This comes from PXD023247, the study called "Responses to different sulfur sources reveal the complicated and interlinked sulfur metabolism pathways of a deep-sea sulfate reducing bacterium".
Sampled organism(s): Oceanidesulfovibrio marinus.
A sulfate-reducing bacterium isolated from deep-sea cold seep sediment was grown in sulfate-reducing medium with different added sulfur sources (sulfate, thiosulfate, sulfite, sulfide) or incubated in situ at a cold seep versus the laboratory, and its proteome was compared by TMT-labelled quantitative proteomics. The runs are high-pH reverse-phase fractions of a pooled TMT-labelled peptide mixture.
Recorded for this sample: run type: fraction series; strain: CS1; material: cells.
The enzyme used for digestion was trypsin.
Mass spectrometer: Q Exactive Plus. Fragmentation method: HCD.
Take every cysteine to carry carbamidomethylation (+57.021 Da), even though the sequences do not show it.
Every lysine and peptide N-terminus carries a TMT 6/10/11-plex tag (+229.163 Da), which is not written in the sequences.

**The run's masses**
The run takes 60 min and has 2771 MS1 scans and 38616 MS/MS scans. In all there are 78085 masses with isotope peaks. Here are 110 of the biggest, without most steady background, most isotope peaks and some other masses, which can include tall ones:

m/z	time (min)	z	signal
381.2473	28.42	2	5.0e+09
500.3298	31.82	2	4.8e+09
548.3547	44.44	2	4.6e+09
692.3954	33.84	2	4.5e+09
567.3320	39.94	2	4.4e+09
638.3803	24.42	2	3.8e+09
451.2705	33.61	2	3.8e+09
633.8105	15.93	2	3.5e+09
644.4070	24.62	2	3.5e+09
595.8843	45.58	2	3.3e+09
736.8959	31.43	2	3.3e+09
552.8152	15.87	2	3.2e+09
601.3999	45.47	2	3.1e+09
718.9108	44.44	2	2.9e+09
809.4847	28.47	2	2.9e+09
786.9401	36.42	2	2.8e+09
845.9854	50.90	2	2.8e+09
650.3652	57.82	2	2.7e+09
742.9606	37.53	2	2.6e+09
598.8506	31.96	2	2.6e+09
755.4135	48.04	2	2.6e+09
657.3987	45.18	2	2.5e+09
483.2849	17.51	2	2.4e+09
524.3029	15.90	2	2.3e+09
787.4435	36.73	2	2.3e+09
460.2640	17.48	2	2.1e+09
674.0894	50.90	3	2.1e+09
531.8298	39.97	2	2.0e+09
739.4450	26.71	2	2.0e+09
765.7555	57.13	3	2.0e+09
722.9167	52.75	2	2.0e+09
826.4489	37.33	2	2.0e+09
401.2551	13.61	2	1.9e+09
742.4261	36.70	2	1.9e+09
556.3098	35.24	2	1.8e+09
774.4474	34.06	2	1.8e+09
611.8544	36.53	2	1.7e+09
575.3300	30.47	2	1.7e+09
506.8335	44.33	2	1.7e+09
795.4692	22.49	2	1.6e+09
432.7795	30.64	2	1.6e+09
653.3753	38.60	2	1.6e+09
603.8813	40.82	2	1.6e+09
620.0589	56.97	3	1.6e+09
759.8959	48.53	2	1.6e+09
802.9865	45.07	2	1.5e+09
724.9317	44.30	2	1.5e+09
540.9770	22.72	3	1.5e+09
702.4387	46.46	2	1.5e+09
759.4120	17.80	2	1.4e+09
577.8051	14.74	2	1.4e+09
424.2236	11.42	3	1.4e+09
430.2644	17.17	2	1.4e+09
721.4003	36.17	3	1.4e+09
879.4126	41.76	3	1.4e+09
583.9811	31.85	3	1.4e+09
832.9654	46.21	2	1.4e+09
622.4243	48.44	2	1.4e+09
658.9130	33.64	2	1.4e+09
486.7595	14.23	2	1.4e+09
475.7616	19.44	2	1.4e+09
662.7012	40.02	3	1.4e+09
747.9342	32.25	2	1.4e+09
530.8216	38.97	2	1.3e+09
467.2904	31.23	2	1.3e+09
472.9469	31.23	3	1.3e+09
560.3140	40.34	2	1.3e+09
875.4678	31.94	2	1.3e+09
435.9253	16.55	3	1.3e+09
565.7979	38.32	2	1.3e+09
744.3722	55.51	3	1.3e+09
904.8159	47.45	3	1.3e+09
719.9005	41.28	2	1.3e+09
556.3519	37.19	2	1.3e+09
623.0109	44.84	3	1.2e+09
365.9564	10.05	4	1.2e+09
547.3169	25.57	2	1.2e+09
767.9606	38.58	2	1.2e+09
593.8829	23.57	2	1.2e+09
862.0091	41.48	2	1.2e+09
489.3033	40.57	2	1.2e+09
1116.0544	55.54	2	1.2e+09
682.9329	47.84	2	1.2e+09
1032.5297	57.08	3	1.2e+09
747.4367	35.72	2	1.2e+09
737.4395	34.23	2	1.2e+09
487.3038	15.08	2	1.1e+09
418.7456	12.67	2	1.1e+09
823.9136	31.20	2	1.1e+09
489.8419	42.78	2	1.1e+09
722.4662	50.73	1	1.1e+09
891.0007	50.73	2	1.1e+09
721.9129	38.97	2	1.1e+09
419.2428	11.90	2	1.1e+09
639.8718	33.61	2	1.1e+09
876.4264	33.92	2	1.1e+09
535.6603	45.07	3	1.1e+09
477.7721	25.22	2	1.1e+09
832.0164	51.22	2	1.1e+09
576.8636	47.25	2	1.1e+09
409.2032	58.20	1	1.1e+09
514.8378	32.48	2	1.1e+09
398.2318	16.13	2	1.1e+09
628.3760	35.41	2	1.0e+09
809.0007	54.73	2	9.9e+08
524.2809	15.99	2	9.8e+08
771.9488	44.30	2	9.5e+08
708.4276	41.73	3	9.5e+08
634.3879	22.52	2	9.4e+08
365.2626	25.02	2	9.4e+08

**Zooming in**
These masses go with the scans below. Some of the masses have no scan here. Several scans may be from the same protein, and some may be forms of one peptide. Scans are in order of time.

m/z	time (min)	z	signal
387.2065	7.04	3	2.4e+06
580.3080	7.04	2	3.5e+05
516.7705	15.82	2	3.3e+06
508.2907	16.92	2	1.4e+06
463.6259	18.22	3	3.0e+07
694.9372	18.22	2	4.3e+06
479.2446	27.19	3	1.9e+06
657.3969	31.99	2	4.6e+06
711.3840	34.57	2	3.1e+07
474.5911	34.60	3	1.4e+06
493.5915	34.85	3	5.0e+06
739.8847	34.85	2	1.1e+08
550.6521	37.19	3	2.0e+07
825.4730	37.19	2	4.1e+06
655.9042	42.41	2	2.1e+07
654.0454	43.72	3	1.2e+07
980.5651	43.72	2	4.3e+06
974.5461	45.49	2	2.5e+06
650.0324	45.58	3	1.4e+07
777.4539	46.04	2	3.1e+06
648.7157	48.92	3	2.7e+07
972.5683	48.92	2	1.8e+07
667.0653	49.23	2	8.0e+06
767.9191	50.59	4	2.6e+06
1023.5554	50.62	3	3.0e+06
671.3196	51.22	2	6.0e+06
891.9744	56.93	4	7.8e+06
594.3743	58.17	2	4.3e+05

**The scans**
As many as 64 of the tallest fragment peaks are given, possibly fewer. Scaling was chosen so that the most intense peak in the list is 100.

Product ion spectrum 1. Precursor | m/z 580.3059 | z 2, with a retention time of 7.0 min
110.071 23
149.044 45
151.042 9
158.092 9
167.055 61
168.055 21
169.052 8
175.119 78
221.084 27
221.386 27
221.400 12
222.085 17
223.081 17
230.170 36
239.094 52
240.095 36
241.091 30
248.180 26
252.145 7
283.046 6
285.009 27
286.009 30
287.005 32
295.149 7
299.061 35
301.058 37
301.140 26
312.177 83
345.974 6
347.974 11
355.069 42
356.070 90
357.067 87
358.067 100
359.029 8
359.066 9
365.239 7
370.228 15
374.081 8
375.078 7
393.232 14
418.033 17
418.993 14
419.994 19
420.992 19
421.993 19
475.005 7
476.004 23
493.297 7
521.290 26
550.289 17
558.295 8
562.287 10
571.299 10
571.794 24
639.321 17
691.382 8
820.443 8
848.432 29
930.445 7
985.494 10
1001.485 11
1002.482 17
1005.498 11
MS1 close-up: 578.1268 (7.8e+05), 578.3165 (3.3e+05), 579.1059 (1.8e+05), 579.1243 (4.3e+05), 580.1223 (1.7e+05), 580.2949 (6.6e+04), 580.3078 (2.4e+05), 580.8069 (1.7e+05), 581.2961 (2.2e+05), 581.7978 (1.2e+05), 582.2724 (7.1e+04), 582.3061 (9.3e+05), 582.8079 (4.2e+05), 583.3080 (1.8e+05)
Explained peaks:
175.119,y1
312.177,y2
639.321,y5
393.232,b1
521.290,b2
848.432,b5
985.494,b6
158.092,y1-NH3
295.149,y2-NH3
365.239,a1
493.297,a2
820.443,a5
571.299,precursor-H2O²⁺
571.794,precursor-NH3²⁺
110.071,imm. H
230.170,intact tag
Best match: YQPTEHR 0.95

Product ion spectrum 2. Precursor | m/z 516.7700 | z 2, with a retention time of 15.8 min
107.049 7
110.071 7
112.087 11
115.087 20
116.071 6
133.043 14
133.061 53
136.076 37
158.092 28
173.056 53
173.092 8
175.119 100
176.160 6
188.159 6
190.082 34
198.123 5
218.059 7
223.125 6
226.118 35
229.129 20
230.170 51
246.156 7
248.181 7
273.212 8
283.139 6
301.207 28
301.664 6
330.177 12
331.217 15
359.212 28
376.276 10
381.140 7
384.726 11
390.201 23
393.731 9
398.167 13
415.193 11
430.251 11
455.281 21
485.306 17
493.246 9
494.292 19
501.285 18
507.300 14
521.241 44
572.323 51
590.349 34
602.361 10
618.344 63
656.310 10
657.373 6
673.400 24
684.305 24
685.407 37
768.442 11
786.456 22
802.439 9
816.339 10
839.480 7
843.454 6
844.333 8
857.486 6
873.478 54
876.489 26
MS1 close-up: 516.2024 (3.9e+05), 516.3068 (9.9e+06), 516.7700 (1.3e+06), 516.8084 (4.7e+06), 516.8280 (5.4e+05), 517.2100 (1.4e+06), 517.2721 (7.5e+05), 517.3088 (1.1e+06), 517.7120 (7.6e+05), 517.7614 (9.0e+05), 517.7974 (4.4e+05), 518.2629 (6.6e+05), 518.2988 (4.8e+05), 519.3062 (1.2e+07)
Explained peaks:
133.061,y1
190.082,y2
415.193,y4
301.207,b1
455.281,b3
618.344,b4
843.454,b6
173.056,y2-NH3
398.167,y4-NH3
273.212,a1
590.349,a4
283.139,int(PQG)
136.076,imm. Y
230.170,intact tag
Best match: APGYPQGN 0.95

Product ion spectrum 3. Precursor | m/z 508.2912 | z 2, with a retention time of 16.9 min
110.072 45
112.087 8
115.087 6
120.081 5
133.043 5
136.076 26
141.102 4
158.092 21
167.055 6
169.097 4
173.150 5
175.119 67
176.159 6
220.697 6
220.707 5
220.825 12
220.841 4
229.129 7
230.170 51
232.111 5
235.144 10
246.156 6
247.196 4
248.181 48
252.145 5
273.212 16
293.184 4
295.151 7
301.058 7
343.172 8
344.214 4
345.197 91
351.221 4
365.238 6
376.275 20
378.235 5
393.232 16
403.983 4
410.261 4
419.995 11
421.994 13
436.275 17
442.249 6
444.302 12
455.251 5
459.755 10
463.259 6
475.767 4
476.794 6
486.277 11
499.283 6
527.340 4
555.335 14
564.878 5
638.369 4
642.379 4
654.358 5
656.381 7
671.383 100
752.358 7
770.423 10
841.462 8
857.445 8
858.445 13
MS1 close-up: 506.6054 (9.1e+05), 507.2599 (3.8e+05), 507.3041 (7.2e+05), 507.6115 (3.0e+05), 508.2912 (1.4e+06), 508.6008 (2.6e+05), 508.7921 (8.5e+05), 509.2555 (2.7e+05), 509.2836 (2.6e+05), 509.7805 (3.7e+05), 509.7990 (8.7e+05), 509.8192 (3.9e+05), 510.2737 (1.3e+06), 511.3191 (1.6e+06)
Explained peaks:
175.119,y1
246.156,y2
671.383,y6
345.197,b1
442.249,b2
555.335,b3
656.381,b4
770.423,b5
841.462,b6
158.092,y1-NH3
229.129,y2-NH3
343.172,y3-NH3
654.358,y6-NH3
638.369,b4-H2O
527.340,a3
499.283,precursor-H2O²⁺
112.087,imm. R-NH3
230.170,intact tag
Best match: DPLTNAR 0.99

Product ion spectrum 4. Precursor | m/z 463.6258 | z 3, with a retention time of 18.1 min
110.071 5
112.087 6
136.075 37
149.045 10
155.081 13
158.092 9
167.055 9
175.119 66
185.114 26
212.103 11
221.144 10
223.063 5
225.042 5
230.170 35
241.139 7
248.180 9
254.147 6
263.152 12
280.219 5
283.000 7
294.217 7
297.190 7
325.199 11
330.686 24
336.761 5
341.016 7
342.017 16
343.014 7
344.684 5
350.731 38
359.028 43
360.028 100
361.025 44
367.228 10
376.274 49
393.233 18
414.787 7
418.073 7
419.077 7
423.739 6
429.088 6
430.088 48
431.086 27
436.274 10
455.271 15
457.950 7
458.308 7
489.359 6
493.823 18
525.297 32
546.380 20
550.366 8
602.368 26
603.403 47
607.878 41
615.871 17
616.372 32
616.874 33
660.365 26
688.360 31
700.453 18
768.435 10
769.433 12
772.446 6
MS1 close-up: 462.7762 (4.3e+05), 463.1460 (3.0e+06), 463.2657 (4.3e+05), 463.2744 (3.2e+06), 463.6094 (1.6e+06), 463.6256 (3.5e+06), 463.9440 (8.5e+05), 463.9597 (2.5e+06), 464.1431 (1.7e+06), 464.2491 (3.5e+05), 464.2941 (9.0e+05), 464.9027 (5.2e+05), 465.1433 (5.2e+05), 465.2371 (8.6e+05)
Explained peaks:
175.119,y1
294.217,b1²⁺
414.787,b3²⁺
458.308,b4²⁺
493.823,b5²⁺
550.366,b6²⁺
607.878,b7²⁺
158.092,y1-NH3
457.950,precursor-NH3³⁺
112.087,imm. R-NH3
230.170,intact tag
Best match: KIQSAIDR 0.90
Probably mixed in: HTGYPGGIK, 3+, precursor 463.27. Ions: y1 376.274, y2 489.359, b3 525.297, y3 546.380, y4 603.403, b4 688.360, y5 700.453

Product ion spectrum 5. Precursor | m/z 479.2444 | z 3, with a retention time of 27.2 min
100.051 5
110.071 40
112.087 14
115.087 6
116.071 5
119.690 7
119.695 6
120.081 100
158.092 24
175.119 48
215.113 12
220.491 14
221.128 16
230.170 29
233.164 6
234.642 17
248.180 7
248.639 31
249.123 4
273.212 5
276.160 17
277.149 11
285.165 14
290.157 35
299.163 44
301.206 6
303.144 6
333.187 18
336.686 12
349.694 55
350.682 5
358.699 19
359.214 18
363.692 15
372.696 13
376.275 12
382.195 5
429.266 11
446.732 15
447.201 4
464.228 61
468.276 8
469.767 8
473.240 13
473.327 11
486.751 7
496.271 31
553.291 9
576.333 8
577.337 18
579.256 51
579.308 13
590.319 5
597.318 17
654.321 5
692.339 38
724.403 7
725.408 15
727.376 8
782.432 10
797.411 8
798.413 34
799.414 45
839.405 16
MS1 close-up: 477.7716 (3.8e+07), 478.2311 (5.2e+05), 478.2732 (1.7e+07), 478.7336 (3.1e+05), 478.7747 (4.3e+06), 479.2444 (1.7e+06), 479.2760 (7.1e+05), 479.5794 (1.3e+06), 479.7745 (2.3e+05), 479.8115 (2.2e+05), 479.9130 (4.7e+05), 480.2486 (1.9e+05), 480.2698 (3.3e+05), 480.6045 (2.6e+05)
Explained peaks:
175.119,y1
333.187,y3
464.228,y4
579.256,y5
692.339,y6
839.405,y7
359.214,b1
496.271,b2
248.639,b2²⁺
597.318,b3
299.163,b3²⁺
372.696,b4²⁺
486.751,b6²⁺
158.092,y1-NH3
447.201,y4-NH3
579.308,b3-H2O
290.157,b3-H2O²⁺
363.692,b4-H2O²⁺
468.276,a2
473.240,precursor-H2O³⁺
221.128,int(TF-CO)
249.123,int(TF)
110.071,imm. H
112.087,imm. R-NH3
120.081,imm. F
230.170,intact tag
Best match: EHTFLDMGTR 0.99

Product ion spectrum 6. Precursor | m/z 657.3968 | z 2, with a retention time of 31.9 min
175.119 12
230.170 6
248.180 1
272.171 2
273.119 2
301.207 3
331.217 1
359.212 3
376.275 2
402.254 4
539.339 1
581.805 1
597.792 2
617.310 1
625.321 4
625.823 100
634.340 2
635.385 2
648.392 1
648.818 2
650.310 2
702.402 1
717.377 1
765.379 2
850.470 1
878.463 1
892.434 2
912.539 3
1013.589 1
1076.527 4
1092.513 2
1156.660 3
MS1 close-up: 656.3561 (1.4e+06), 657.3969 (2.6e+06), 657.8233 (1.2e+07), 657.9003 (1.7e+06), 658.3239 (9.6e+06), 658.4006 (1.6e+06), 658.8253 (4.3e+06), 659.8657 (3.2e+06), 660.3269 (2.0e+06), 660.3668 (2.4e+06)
Explained peaks:
376.275,y1
539.339,y2
702.402,y3
912.539,y5
1013.589,y6
301.207,b1
402.254,b2
648.392,precursor-H2O²⁺
230.170,intact tag
Best match: ATPLYYK 0.90

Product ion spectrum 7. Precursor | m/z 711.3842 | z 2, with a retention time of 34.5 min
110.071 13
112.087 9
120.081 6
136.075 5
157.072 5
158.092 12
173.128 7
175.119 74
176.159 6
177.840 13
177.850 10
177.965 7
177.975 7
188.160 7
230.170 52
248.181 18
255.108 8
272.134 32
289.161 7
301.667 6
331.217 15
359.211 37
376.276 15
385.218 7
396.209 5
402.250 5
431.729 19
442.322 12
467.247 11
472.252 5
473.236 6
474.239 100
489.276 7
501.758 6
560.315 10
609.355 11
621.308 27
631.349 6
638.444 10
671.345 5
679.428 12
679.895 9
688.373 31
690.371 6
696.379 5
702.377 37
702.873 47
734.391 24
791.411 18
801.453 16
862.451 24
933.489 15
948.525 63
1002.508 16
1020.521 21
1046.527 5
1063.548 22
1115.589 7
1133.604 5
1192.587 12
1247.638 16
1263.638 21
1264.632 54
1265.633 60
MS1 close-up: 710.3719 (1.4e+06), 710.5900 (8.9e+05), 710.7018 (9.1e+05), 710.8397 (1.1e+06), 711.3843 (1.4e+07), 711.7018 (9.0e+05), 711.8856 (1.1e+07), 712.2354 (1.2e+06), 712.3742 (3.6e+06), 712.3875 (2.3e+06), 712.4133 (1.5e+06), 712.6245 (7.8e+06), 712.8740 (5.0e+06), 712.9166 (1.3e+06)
Explained peaks:
175.119,y1
289.161,y2
402.250,y3
489.276,y4
560.315,y5
631.349,y6
688.373,y7
801.453,y8
948.525,y9
1063.548,y10
359.211,b1
474.239,b2
621.308,b3
734.391,b4
791.411,b5
862.451,b6
933.489,b7
1020.521,b8
1133.604,b9
1247.638,b10
158.092,y1-NH3
272.134,y2-NH3
385.218,y3-NH3
472.252,y4-NH3
671.345,y7-NH3
1046.527,y10-NH3
1002.508,b8-H2O
1115.589,b9-H2O
331.217,a1
702.377,precursor-H2O²⁺
702.873,precursor-NH3²⁺
112.087,imm. R-NH3
120.081,imm. F
230.170,intact tag
Best match: EDFLGAASINR 0.99

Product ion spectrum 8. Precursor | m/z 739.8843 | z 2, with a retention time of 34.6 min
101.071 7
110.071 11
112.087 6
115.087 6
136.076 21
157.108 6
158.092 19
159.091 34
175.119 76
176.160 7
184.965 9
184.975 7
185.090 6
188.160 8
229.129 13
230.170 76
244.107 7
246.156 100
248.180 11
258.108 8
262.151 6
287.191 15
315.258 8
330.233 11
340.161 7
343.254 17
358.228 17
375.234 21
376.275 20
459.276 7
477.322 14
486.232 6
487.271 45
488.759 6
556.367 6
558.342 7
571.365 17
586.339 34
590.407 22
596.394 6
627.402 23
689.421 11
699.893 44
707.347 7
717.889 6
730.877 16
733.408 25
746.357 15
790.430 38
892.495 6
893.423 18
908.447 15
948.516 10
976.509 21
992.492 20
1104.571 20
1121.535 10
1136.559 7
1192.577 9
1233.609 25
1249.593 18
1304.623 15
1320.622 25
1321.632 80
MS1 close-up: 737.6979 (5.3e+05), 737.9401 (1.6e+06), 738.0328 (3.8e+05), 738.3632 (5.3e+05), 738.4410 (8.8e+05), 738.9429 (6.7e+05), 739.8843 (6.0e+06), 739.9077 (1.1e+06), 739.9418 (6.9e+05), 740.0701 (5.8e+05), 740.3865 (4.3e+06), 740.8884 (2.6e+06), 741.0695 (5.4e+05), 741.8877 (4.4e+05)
Explained peaks:
175.119,y1
246.156,y2
746.357,y6
893.423,y7
992.492,y8
1121.535,y9
1192.577,y10
287.191,b1
358.228,b2
487.271,b3
586.339,b4
733.408,b5
790.430,b6
976.509,b7
1104.571,b8
1233.609,b9
157.108,y1-H2O
158.092,y1-NH3
229.129,y2-NH3
486.232,y4-NH3
330.233,a2
459.276,a3
558.342,a4
948.516,a7
730.877,precursor-H2O²⁺
244.107,int(GW)
258.108,int(QE)
101.071,imm. Q
112.087,imm. R-NH3
159.091,imm. W
230.170,intact tag
Best match: GAEVFGWQEAR 0.99
Probably mixed in: ILDGTYPDTVR, 2+, precursor 739.91. Ions: y3 375.234, b3 571.365, b6 892.495, y8 908.447, y10 1136.559

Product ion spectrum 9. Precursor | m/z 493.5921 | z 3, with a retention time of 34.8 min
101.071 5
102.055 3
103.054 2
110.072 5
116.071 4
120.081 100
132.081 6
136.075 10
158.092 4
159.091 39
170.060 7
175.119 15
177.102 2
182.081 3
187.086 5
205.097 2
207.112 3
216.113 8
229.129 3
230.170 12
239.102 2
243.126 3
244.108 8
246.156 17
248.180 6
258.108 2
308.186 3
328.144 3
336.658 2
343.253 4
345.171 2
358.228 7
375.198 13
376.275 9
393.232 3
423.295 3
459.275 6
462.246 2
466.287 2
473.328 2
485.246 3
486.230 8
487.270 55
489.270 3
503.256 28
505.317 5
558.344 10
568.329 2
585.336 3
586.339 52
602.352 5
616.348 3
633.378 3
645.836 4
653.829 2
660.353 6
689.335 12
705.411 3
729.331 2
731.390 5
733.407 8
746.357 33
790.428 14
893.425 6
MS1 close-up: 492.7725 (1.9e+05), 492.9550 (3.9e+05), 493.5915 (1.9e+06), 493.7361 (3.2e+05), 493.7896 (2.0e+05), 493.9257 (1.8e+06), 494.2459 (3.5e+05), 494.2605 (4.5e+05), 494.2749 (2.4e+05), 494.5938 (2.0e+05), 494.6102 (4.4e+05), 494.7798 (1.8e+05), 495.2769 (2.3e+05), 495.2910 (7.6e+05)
The same neutral mass as scan 8, in a different charge state and at about the same time. Shared peaks include scan 8's b3, b4, b5, b6, y1, y2, y6 and y7.
Explained peaks:
175.119,y1
246.156,y2
375.198,y3
503.256,y4
689.335,y5
345.171,y5²⁺
746.357,y6
893.425,y7
358.228,b2
487.270,b3
586.339,b4
733.407,b5
790.428,b6
158.092,y1-NH3
229.129,y2-NH3
485.246,y4-H2O
486.230,y4-NH3
243.126,y4-H2O²⁺
336.658,y5-NH3²⁺
729.331,y6-NH3
568.329,b4-H2O
459.275,a3
558.344,a4
705.411,a5
177.102,int(FG-CO)
205.097,int(FG)
216.113,int(GW-CO)
244.108,int(GW)
258.108,int(QE)
101.071,imm. Q
102.055,imm. E
120.081,imm. F
159.091,imm. W
230.170,intact tag
Best match: GAEVFGWQEAR 0.99

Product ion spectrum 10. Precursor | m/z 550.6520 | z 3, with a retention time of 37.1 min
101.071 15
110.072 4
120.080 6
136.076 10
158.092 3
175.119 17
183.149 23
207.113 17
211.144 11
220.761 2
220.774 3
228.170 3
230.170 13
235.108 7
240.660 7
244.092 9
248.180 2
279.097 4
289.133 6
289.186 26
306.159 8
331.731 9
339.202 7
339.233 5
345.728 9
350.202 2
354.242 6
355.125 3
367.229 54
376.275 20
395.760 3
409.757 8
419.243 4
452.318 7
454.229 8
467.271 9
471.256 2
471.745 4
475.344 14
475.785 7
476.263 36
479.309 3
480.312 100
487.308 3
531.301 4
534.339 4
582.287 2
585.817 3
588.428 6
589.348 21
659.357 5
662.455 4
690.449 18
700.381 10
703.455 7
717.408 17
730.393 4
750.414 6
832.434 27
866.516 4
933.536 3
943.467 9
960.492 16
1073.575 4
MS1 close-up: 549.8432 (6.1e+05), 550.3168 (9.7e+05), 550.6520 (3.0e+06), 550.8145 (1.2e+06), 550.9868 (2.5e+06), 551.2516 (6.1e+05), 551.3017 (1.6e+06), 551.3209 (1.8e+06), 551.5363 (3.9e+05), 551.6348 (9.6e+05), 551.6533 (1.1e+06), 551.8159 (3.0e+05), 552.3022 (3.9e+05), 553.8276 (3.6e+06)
Explained peaks:
175.119,y1
306.159,y2
419.243,y3
476.263,y4
589.348,y5
717.408,y6
832.434,y7
960.492,y8
1073.575,y9
585.817,y10²⁺
367.229,b1
480.312,b2
240.660,b2²⁺
289.186,b3²⁺
690.449,b4
345.728,b4²⁺
409.757,b5²⁺
933.536,b6
467.271,b6²⁺
531.301,b7²⁺
158.092,y1-NH3
289.133,y2-NH3
700.381,y6-NH3
943.467,y8-NH3
471.745,y8-H2O²⁺
339.233,a1
452.318,a2
662.455,a4
183.149,int(IP-CO)
211.144,int(IP)
244.092,int(QD)
339.202,int(PLQ)
454.229,int(PLQD)
582.287,int(PLQDQ)
101.071,imm. Q
110.072,imm. H
230.170,intact tag
Best match: HIPLQDQLGIMR 0.99
Probably mixed in: SAVDGATASELVFR, 3+, precursor 551.30. Ions: b3 487.308, y4 534.339, b5 659.357, b6 730.393, y6 750.414

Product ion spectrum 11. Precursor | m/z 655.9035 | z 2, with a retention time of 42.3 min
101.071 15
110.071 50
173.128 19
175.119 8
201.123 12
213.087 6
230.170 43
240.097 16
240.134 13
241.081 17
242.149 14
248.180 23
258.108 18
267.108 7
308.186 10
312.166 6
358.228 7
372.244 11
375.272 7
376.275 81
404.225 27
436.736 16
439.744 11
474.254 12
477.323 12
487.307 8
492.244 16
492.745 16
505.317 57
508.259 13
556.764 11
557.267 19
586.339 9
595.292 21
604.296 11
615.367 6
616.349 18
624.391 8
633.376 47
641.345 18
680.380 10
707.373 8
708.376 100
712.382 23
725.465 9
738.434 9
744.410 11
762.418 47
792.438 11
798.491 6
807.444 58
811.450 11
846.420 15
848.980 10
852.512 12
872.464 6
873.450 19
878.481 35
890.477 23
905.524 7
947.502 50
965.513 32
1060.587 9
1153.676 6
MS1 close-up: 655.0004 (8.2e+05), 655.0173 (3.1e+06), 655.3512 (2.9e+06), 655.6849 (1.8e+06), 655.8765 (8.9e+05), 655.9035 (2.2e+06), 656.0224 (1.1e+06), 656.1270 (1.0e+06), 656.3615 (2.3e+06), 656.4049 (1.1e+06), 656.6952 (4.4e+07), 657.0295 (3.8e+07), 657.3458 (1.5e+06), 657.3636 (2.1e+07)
Explained peaks:
175.119,y1
725.465,y7
358.228,b1
586.339,b3
798.491,b5
312.166,y3-NH3
101.071,imm. Q
230.170,intact tag
Best match: QLDLVLAGPR 0.45; or none of these 0.55
Probably mixed in: YDSLVASLQEQEK, 3+, precursor 656.70. Ions: y1 376.275, y2 505.317, b2 508.259, b3 595.292, y3 633.376, b4 708.376, y4 762.418, b5 807.444, b6 878.481, y5 890.477, b7 965.513

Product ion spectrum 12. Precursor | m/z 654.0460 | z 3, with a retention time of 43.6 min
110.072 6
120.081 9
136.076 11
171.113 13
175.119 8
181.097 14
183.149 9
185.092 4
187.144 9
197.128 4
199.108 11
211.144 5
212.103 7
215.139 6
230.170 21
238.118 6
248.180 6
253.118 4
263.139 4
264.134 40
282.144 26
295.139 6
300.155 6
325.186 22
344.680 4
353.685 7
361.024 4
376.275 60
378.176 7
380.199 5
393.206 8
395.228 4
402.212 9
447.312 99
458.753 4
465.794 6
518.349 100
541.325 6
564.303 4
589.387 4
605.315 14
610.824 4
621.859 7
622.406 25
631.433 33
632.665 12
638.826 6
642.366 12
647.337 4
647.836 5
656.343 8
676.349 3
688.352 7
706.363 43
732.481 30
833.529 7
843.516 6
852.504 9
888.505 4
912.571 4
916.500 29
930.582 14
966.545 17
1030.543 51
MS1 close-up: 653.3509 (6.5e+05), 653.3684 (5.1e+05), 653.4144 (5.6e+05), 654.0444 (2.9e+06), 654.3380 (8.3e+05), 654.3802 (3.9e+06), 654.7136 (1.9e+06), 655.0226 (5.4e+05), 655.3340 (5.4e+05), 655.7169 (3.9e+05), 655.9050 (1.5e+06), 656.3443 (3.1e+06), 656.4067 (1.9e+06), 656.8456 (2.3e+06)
Explained peaks:
376.275,y1
447.312,y2
518.349,y3
631.433,y4
732.481,y5
833.529,y6
930.582,y7
465.794,y7²⁺
605.315,b3
706.363,b4
916.500,b6
1030.543,b7
912.571,y7-H2O
642.366,b4-CH4SO
688.352,b4-H2O
852.504,b6-CH4SO
966.545,b7-CH4SO
888.505,a6
171.113,int(TP-CO)
181.097,int(TP-H2O)
183.149,int(PI-CO)
187.144,int(TL-CO)
197.128,int(TL-H2O)
199.108,int(TP)
211.144,int(PI)
212.103,int(NP)
215.139,int(TL)
282.144,int(PTT-H2O)
300.155,int(PTT)
325.186,int(PIN)
230.170,intact tag
Best match: M[Oxidation]LDTPINPTTLAAK 0.99

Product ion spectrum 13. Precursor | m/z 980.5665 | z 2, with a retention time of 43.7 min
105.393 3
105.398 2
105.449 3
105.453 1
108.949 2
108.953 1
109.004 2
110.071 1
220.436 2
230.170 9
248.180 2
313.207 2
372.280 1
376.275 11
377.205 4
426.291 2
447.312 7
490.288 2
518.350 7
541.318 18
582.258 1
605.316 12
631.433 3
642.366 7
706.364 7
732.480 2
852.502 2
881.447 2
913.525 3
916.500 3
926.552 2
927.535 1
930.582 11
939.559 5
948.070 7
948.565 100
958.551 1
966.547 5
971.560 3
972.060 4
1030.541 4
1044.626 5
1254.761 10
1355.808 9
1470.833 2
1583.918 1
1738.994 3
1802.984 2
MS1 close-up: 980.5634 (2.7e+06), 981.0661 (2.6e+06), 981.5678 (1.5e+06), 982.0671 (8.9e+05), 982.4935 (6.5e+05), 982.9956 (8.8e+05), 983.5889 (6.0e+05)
The same neutral mass as scan 12, in a different charge state and at about the same time. Recurring here: scan 12's b6, b7, y1, y2, y3, y4, y5 and y7.
Explained peaks:
376.275,y1
447.312,y2
518.350,y3
631.433,y4
732.480,y5
930.582,y7
1044.626,y8
1254.761,y10
1355.808,y11
1470.833,y12
1583.918,y13
377.205,b1
490.288,b2
605.316,b3
706.364,b4
916.500,b6
1030.541,b7
426.291,b2-CH4SO
541.318,b3-CH4SO
642.366,b4-CH4SO
852.502,b6-CH4SO
966.547,b7-CH4SO
948.565,precursor-CH4SO²⁺
971.560,precursor-H2O²⁺
230.170,intact tag
972.060,precursor-H2O²⁺ isotope
Best match: M[Oxidation]LDTPINPTTLAAK 0.99

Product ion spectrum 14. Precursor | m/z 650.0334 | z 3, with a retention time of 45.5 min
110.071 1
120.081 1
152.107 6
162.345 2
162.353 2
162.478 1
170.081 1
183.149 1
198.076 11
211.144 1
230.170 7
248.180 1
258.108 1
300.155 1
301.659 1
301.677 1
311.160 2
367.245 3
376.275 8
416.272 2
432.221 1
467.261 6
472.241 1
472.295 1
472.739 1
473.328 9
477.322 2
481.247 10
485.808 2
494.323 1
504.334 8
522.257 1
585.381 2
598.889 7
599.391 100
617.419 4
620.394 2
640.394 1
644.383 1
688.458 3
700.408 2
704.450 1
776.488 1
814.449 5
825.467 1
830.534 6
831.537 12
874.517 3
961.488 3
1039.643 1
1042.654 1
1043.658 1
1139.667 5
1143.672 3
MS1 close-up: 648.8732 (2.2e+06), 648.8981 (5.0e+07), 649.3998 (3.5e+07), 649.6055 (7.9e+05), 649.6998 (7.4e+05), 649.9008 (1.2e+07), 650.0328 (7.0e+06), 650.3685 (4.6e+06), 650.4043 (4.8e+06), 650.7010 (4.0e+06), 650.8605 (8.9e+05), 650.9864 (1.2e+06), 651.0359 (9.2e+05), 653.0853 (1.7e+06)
Explained peaks:
376.275,y1
504.334,y2
617.419,y3
688.458,y4
874.517,y6
472.295,b2
585.381,b3
700.408,b4
814.449,b5
961.488,b6
230.170,intact tag
Best match: ELLDNM[Oxidation]LGEALQK 0.99

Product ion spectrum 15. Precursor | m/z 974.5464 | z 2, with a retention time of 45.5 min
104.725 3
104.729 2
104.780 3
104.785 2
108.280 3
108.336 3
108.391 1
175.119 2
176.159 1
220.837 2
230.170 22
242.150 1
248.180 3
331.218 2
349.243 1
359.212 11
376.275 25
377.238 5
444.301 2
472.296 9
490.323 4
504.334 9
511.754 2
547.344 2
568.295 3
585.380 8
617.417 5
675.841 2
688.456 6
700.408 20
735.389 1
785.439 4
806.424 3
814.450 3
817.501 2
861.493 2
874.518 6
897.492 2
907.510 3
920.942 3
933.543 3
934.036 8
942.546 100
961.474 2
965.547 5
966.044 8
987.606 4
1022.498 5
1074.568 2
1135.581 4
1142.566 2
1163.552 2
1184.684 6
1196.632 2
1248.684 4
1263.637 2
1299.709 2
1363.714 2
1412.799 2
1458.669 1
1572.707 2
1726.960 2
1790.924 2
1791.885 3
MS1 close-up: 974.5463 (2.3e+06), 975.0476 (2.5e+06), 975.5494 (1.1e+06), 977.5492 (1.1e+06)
The same neutral mass as scan 14, at another charge and at about the same time. Shared peaks include that scan's b3, b4, b5, y1, y2, y3, y4 and y6.
Explained peaks:
376.275,y1
504.334,y2
617.417,y3
688.456,y4
817.501,y5
874.518,y6
987.606,y7
1248.684,y9
1363.714,y10
359.212,b1
472.296,b2
585.380,b3
700.408,b4
814.450,b5
1074.568,b7
1184.684,y9-CH4SO
1299.709,y10-CH4SO
1412.799,y11-CH4SO
897.492,b6-CH4SO
1196.632,b9-CH4SO
331.218,a1
444.301,a2
942.546,precursor-CH4SO²⁺
965.547,precursor-H2O²⁺
230.170,intact tag
966.044,precursor-H2O²⁺ isotope
Best match: ELLDNM[Oxidation]LGEALQK 0.99
Probably mixed in: FIGGSDNQDFFDK, 2+, precursor 974.50. Ions: b2 490.323, b3 547.344, y4 785.439, b6 806.424, y7 1142.566, b9 1163.552, y11 1458.669, b12 1572.707

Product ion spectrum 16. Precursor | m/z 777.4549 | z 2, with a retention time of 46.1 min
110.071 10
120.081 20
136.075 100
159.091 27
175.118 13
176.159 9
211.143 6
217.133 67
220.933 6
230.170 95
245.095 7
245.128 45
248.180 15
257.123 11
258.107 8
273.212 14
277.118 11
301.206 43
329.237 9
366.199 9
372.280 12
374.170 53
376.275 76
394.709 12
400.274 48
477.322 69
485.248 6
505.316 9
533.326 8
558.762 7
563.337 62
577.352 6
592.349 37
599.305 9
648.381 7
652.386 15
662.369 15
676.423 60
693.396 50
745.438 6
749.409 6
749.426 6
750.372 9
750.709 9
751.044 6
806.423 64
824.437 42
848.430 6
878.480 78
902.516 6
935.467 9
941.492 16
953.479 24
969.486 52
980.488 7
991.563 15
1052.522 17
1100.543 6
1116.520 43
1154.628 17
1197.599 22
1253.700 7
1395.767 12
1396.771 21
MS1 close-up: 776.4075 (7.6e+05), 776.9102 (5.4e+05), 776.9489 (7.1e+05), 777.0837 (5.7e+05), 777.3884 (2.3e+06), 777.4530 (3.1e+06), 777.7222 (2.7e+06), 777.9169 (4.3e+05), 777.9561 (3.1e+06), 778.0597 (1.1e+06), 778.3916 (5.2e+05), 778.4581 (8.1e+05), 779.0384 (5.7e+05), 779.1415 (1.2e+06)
Explained peaks:
376.275,y1
505.316,y2
652.386,y3
878.480,y5
991.563,y6
1154.628,y7
1253.700,y8
301.206,b1
400.274,b2
563.337,b3
676.423,b4
902.516,b6
273.212,a1
372.280,a2
374.170,int(PEF)
120.081,imm. F
136.075,imm. Y
230.170,intact tag
Best match: AVYLPEFEK 0.99

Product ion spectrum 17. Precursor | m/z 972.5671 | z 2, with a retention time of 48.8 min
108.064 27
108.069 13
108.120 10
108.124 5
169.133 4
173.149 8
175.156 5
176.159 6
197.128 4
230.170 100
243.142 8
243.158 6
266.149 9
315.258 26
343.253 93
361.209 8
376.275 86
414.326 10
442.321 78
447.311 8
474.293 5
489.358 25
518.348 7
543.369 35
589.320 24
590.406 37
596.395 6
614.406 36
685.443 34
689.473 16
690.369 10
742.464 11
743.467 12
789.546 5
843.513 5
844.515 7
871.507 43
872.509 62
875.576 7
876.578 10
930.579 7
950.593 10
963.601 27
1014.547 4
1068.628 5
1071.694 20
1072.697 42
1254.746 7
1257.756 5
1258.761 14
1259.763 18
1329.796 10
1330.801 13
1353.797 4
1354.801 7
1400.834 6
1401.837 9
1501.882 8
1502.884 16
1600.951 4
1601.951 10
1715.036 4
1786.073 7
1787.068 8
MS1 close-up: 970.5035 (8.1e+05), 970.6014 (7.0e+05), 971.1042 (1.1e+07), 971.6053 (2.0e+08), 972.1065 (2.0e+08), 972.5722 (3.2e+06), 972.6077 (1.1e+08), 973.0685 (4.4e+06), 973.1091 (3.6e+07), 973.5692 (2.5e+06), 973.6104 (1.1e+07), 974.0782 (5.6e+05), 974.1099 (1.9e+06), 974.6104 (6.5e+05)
Relative to scan 12, the neutral mass is about 16.00 Da lighter. Shared peaks include that scan's y1, y2, y3 and y7. Shifted by that mass: that scan's b3 to 589.320, b4 to 690.369, b7 to 1014.547.
Explained peaks:
376.275,y1
447.311,y2
518.348,y3
930.579,y7
361.209,b1
474.293,b2
589.320,b3
690.369,b4
1014.547,b7
614.406,y4-NH3
230.170,intact tag
Best match: MLDTPINPTTLAAK 0.99
Probably mixed in: LVTAAGEPVSVVTLK, 2+, precursor 971.61. Ions: b2 442.321, y2 489.358, b3 543.369, y3 590.406, b5 685.443, y4 689.473, b6 742.464, b7 871.507, y6 875.576, y8 1071.694, y10 1257.756

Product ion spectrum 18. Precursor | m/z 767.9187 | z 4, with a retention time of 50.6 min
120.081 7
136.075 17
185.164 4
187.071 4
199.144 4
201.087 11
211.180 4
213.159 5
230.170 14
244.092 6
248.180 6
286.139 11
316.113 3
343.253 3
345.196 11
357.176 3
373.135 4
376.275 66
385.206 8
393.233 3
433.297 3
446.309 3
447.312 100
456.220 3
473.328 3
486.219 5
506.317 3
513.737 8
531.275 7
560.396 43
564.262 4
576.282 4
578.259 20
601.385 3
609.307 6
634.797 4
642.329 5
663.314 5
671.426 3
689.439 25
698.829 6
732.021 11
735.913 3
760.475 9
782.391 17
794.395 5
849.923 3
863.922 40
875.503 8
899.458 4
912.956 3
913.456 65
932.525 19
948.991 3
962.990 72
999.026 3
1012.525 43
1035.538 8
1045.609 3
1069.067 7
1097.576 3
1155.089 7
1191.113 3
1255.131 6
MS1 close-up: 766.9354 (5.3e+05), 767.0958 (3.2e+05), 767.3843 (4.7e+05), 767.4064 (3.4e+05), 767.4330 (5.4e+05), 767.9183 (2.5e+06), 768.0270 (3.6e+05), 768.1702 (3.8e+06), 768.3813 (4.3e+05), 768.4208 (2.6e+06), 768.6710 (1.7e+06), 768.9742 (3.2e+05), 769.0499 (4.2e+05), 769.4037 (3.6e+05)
Explained peaks:
376.275,y1
447.312,y2
560.396,y3
689.439,y4
760.475,y5
875.503,y6
932.525,y7
1045.609,y8
345.196,b1
531.275,b2
863.922,b14²⁺
913.456,b15²⁺
962.990,b16²⁺
1012.525,b17²⁺
1069.067,b18²⁺
1097.576,b19²⁺
1155.089,b20²⁺
1255.131,b22²⁺
671.426,y4-H2O
185.164,int(VL-CO)
187.071,int(EG)
199.144,int(VV)
201.087,int(AE)
213.159,int(VL)
244.092,int(GDA)
286.139,int(LGD)
316.113,int(EGE)
357.176,int(LGDA)
373.135,int(GDAE)
385.206,int(VLGD)
136.075,imm. Y
230.170,intact tag
Best match: DWPGPAEGERPAAYVVVLGDAEIAK 0.99

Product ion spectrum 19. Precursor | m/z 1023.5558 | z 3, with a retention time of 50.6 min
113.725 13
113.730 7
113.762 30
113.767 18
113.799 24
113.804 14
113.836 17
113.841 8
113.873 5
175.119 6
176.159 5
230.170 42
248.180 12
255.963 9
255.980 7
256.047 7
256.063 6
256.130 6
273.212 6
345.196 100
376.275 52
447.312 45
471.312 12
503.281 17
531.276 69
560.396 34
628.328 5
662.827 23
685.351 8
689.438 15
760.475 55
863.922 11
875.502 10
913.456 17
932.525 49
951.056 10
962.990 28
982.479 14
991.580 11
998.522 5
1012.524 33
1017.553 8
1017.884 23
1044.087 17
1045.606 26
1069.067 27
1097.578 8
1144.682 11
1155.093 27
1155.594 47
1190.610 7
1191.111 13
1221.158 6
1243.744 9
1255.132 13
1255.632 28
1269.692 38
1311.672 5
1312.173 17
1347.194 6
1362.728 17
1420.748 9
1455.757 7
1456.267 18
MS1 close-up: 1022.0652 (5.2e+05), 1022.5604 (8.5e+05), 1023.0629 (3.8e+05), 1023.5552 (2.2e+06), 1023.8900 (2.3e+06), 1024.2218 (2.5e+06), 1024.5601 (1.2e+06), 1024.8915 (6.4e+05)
The same neutral mass as scan 18, in a different charge state and at about the same time. The peaks in common include that scan's y1, y2, y3, y4, y5, y6, y7 and y8.
Explained peaks:
376.275,y1
447.312,y2
560.396,y3
689.438,y4
760.475,y5
875.502,y6
932.525,y7
1045.606,y8
1144.682,y9
1243.744,y10
951.056,y16²⁺
1044.087,y18²⁺
1221.158,y22²⁺
1269.692,y23²⁺
1362.728,y24²⁺
345.196,b1
531.276,b2
628.328,b3
685.351,b4
982.479,b7
662.827,b10²⁺
863.922,b14²⁺
913.456,b15²⁺
962.990,b16²⁺
1012.524,b17²⁺
1069.067,b18²⁺
1097.578,b19²⁺
1155.093,b20²⁺
1190.610,b21²⁺
1255.132,b22²⁺
1311.672,b23²⁺
1347.194,b24²⁺
503.281,a2
1017.553,precursor-H2O³⁺
1017.884,precursor-NH3³⁺
230.170,intact tag
1155.594,b20²⁺ isotope
1191.111,b21²⁺ isotope
1255.632,b22²⁺ isotope
Best match: DWPGPAEGERPAAYVVVLGDAEIAK 0.99

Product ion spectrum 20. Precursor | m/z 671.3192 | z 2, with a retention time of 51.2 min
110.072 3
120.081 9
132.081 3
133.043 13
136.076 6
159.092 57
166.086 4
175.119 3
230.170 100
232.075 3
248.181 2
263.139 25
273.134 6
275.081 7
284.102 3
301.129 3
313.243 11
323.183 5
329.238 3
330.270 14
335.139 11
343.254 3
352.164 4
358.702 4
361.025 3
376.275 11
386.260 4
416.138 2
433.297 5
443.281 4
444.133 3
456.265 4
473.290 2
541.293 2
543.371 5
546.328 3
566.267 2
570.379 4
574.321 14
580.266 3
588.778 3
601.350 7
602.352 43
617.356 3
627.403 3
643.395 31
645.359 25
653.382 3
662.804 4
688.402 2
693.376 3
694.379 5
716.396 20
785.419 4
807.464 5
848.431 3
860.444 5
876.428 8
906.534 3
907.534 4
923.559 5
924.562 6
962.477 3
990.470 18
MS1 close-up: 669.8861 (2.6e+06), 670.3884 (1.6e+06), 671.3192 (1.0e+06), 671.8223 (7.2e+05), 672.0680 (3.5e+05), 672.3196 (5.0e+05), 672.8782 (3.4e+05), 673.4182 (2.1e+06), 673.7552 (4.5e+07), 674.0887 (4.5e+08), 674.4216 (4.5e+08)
Explained peaks:
166.086,y1
352.164,y2
386.260,b2
443.281,b3
574.321,b4
645.359,b5
716.396,b6
876.428,b7
990.470,b8
546.328,a4
688.402,a6
848.431,a7
962.477,a8
662.804,precursor-NH3²⁺
120.081,imm. F
133.043,imm. C(cam)
159.092,imm. W
230.170,intact tag
Best match: GVGMAACNWF 0.99

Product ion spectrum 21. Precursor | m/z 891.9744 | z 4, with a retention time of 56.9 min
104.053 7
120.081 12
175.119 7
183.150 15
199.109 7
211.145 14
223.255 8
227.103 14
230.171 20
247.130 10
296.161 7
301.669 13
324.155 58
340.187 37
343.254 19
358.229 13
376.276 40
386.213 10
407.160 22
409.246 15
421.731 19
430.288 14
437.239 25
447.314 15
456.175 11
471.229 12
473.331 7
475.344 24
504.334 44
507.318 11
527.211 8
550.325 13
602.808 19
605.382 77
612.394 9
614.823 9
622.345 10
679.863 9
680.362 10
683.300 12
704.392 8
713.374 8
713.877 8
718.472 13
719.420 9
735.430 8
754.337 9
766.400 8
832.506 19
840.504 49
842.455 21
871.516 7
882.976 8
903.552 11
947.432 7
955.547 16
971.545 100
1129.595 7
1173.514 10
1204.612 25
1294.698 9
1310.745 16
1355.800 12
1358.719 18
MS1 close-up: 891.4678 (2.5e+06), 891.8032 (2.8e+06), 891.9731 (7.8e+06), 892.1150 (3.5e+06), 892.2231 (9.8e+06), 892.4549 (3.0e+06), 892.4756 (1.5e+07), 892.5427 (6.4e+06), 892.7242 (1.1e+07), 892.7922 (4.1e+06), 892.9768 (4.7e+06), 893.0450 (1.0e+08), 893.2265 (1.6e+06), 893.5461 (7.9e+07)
Explained peaks:
376.276,y1
447.314,y2
504.334,y3
605.382,y4
718.472,y5
832.506,y6
903.552,y7
1358.719,y11
679.863,y11²⁺
343.254,b1
612.394,b4
840.504,b6
971.545,b7
1294.698,b10
430.288,y2-NH3
1129.595,y9-NH3
183.150,int(PI-CO)
199.109,int(PT)
211.145,int(PI)
227.103,int(PE)
324.155,int(PPE)
340.187,int(PEI)
437.239,int(PPEI)
456.175,int(PDDQ)
471.229,int(PIEM)
527.211,int(PDDQA)
550.325,int(PPEII)
104.053,imm. M
230.171,intact tag
680.362,y11²⁺ isotope
Best match: LPTALDMPPEIISEPIEMPDDQANITGAK 0.90

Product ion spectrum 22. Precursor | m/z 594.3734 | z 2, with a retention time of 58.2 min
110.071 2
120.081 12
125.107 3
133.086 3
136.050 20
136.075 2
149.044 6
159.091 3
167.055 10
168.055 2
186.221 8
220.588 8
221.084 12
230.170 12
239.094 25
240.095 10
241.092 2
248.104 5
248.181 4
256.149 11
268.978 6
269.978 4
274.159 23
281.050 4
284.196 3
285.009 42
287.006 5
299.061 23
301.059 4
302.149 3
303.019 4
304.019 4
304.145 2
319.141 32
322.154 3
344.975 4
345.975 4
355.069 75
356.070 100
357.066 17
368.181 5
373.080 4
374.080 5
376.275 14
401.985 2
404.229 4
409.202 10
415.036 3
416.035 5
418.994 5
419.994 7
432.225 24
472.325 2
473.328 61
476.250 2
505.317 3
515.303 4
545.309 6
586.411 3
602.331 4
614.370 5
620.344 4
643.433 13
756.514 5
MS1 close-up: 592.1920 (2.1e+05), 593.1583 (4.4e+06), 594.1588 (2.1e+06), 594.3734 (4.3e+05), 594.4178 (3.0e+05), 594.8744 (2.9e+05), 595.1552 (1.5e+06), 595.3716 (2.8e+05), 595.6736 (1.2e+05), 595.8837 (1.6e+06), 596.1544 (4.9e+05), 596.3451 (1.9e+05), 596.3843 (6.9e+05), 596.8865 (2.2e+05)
Explained peaks:
376.275,y1
643.433,y4
756.514,y5
432.225,b2
545.309,b3
472.325,y2-NH3
404.229,a2
230.170,intact tag
Best match: DSIPGLK 0.70; or DSIGPLK 0.10; or none of these 0.20

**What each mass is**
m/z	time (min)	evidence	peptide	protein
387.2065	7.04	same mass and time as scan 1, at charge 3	YQPTEHR	Nitroreductase (A0A6P1ZFG6)
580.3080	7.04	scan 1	YQPTEHR	Nitroreductase (A0A6P1ZFG6)
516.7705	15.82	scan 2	APGYPQGN	Xanthine dehydrogenase family protein molybdopterin-binding subunit (A0A6P1ZHZ8)
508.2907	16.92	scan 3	DPLTNAR	Nitroreductase (A0A6P1ZFG6)
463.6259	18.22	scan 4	KIQSAIDR	dksA
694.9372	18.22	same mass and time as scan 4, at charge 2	KIQSAIDR	dksA
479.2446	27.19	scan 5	EHTFLDMGTR	Xanthine dehydrogenase family protein molybdopterin-binding subunit (A0A6P1ZHZ8)
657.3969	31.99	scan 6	ATPLYYK	Xanthine dehydrogenase family protein molybdopterin-binding subunit (A0A6P1ZHZ8)
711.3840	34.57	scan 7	EDFLGAASINR	succinate dehydrogenase (A0A6P1ZE78)
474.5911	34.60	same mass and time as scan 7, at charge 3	EDFLGAASINR	succinate dehydrogenase (A0A6P1ZE78)
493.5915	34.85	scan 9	GAEVFGWQEAR	Xanthine dehydrogenase family protein molybdopterin-binding subunit (A0A6P1ZHZ8)
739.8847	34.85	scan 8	GAEVFGWQEAR	Xanthine dehydrogenase family protein molybdopterin-binding subunit (A0A6P1ZHZ8)
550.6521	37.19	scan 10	HIPLQDQLGIMR	succinate dehydrogenase (A0A6P1ZE78)
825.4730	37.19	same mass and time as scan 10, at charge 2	HIPLQDQLGIMR	succinate dehydrogenase (A0A6P1ZE78)
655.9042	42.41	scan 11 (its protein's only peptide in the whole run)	QLDLVLAGPR (only a guess)	Uncharacterized protein (A0A6P1ZF89), if the peptide is right (rests on one peptide)
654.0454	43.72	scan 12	M[Oxidation]LDTPINPTTLAAK	Xanthine dehydrogenase family protein molybdopterin-binding subunit (A0A6P1ZHZ8)
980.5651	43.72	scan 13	M[Oxidation]LDTPINPTTLAAK	Xanthine dehydrogenase family protein molybdopterin-binding subunit (A0A6P1ZHZ8)
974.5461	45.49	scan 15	ELLDNM[Oxidation]LGEALQK	dksA
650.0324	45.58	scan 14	ELLDNM[Oxidation]LGEALQK	dksA
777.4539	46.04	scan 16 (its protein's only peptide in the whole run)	AVYLPEFEK	Uncharacterized protein (A0ABX6NFP9) (rests on one peptide)
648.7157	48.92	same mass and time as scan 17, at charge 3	MLDTPINPTTLAAK	Xanthine dehydrogenase family protein molybdopterin-binding subunit (A0A6P1ZHZ8)
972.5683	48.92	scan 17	MLDTPINPTTLAAK	Xanthine dehydrogenase family protein molybdopterin-binding subunit (A0A6P1ZHZ8)
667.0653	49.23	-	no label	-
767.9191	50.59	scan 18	DWPGPAEGERPAAYVVVLGDAEIAK	Nitroreductase (A0A6P1ZFG6)
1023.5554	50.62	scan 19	DWPGPAEGERPAAYVVVLGDAEIAK	Nitroreductase (A0A6P1ZFG6)
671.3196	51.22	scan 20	GVGMAACNWF	Xanthine dehydrogenase family protein molybdopterin-binding subunit (A0A6P1ZHZ8)
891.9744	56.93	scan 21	LPTALDMPPEIISEPIEMPDDQANITGAK	Xanthine dehydrogenase family protein molybdopterin-binding subunit (A0A6P1ZHZ8)
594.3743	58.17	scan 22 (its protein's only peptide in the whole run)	DSIPGLK (uncertain)	ABC transporter permease (A0A6P1ZAT9), if the peptide is right (rests on one peptide)

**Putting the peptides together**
- Scans 1, 3, 18 and 19: 3 peptides of Nitroreductase (DQK91_11950, A0A6P1ZFG6). These scans cover residues 57-63, 76-100 and 196-202 of its 202 residues.
- Scans 2, 5, 6, 8, 9, 12, 13, 17, 20 and 21: 7 peptides of Xanthine dehydrogenase family protein molybdopterin-binding subunit (DQK91_14275, A0A6P1ZHZ8). These scans cover residues 6-12, 296-305, 376-383, 434-444, 459-468, 700-728 and 754-767 of its 772 residues.
- Scans 4, 14 and 15: 2 peptides of RNA polymerase-binding transcription factor DksA (dksA, A0ABX6NFQ3). These scans cover residues 11-23 and 67-74 of its 120 residues.
- Scans 7 and 10: 2 peptides of succinate dehydrogenase (DQK91_21635, A0A6P1ZE78). These scans cover residues 168-178 and 221-232 of its 262 residues.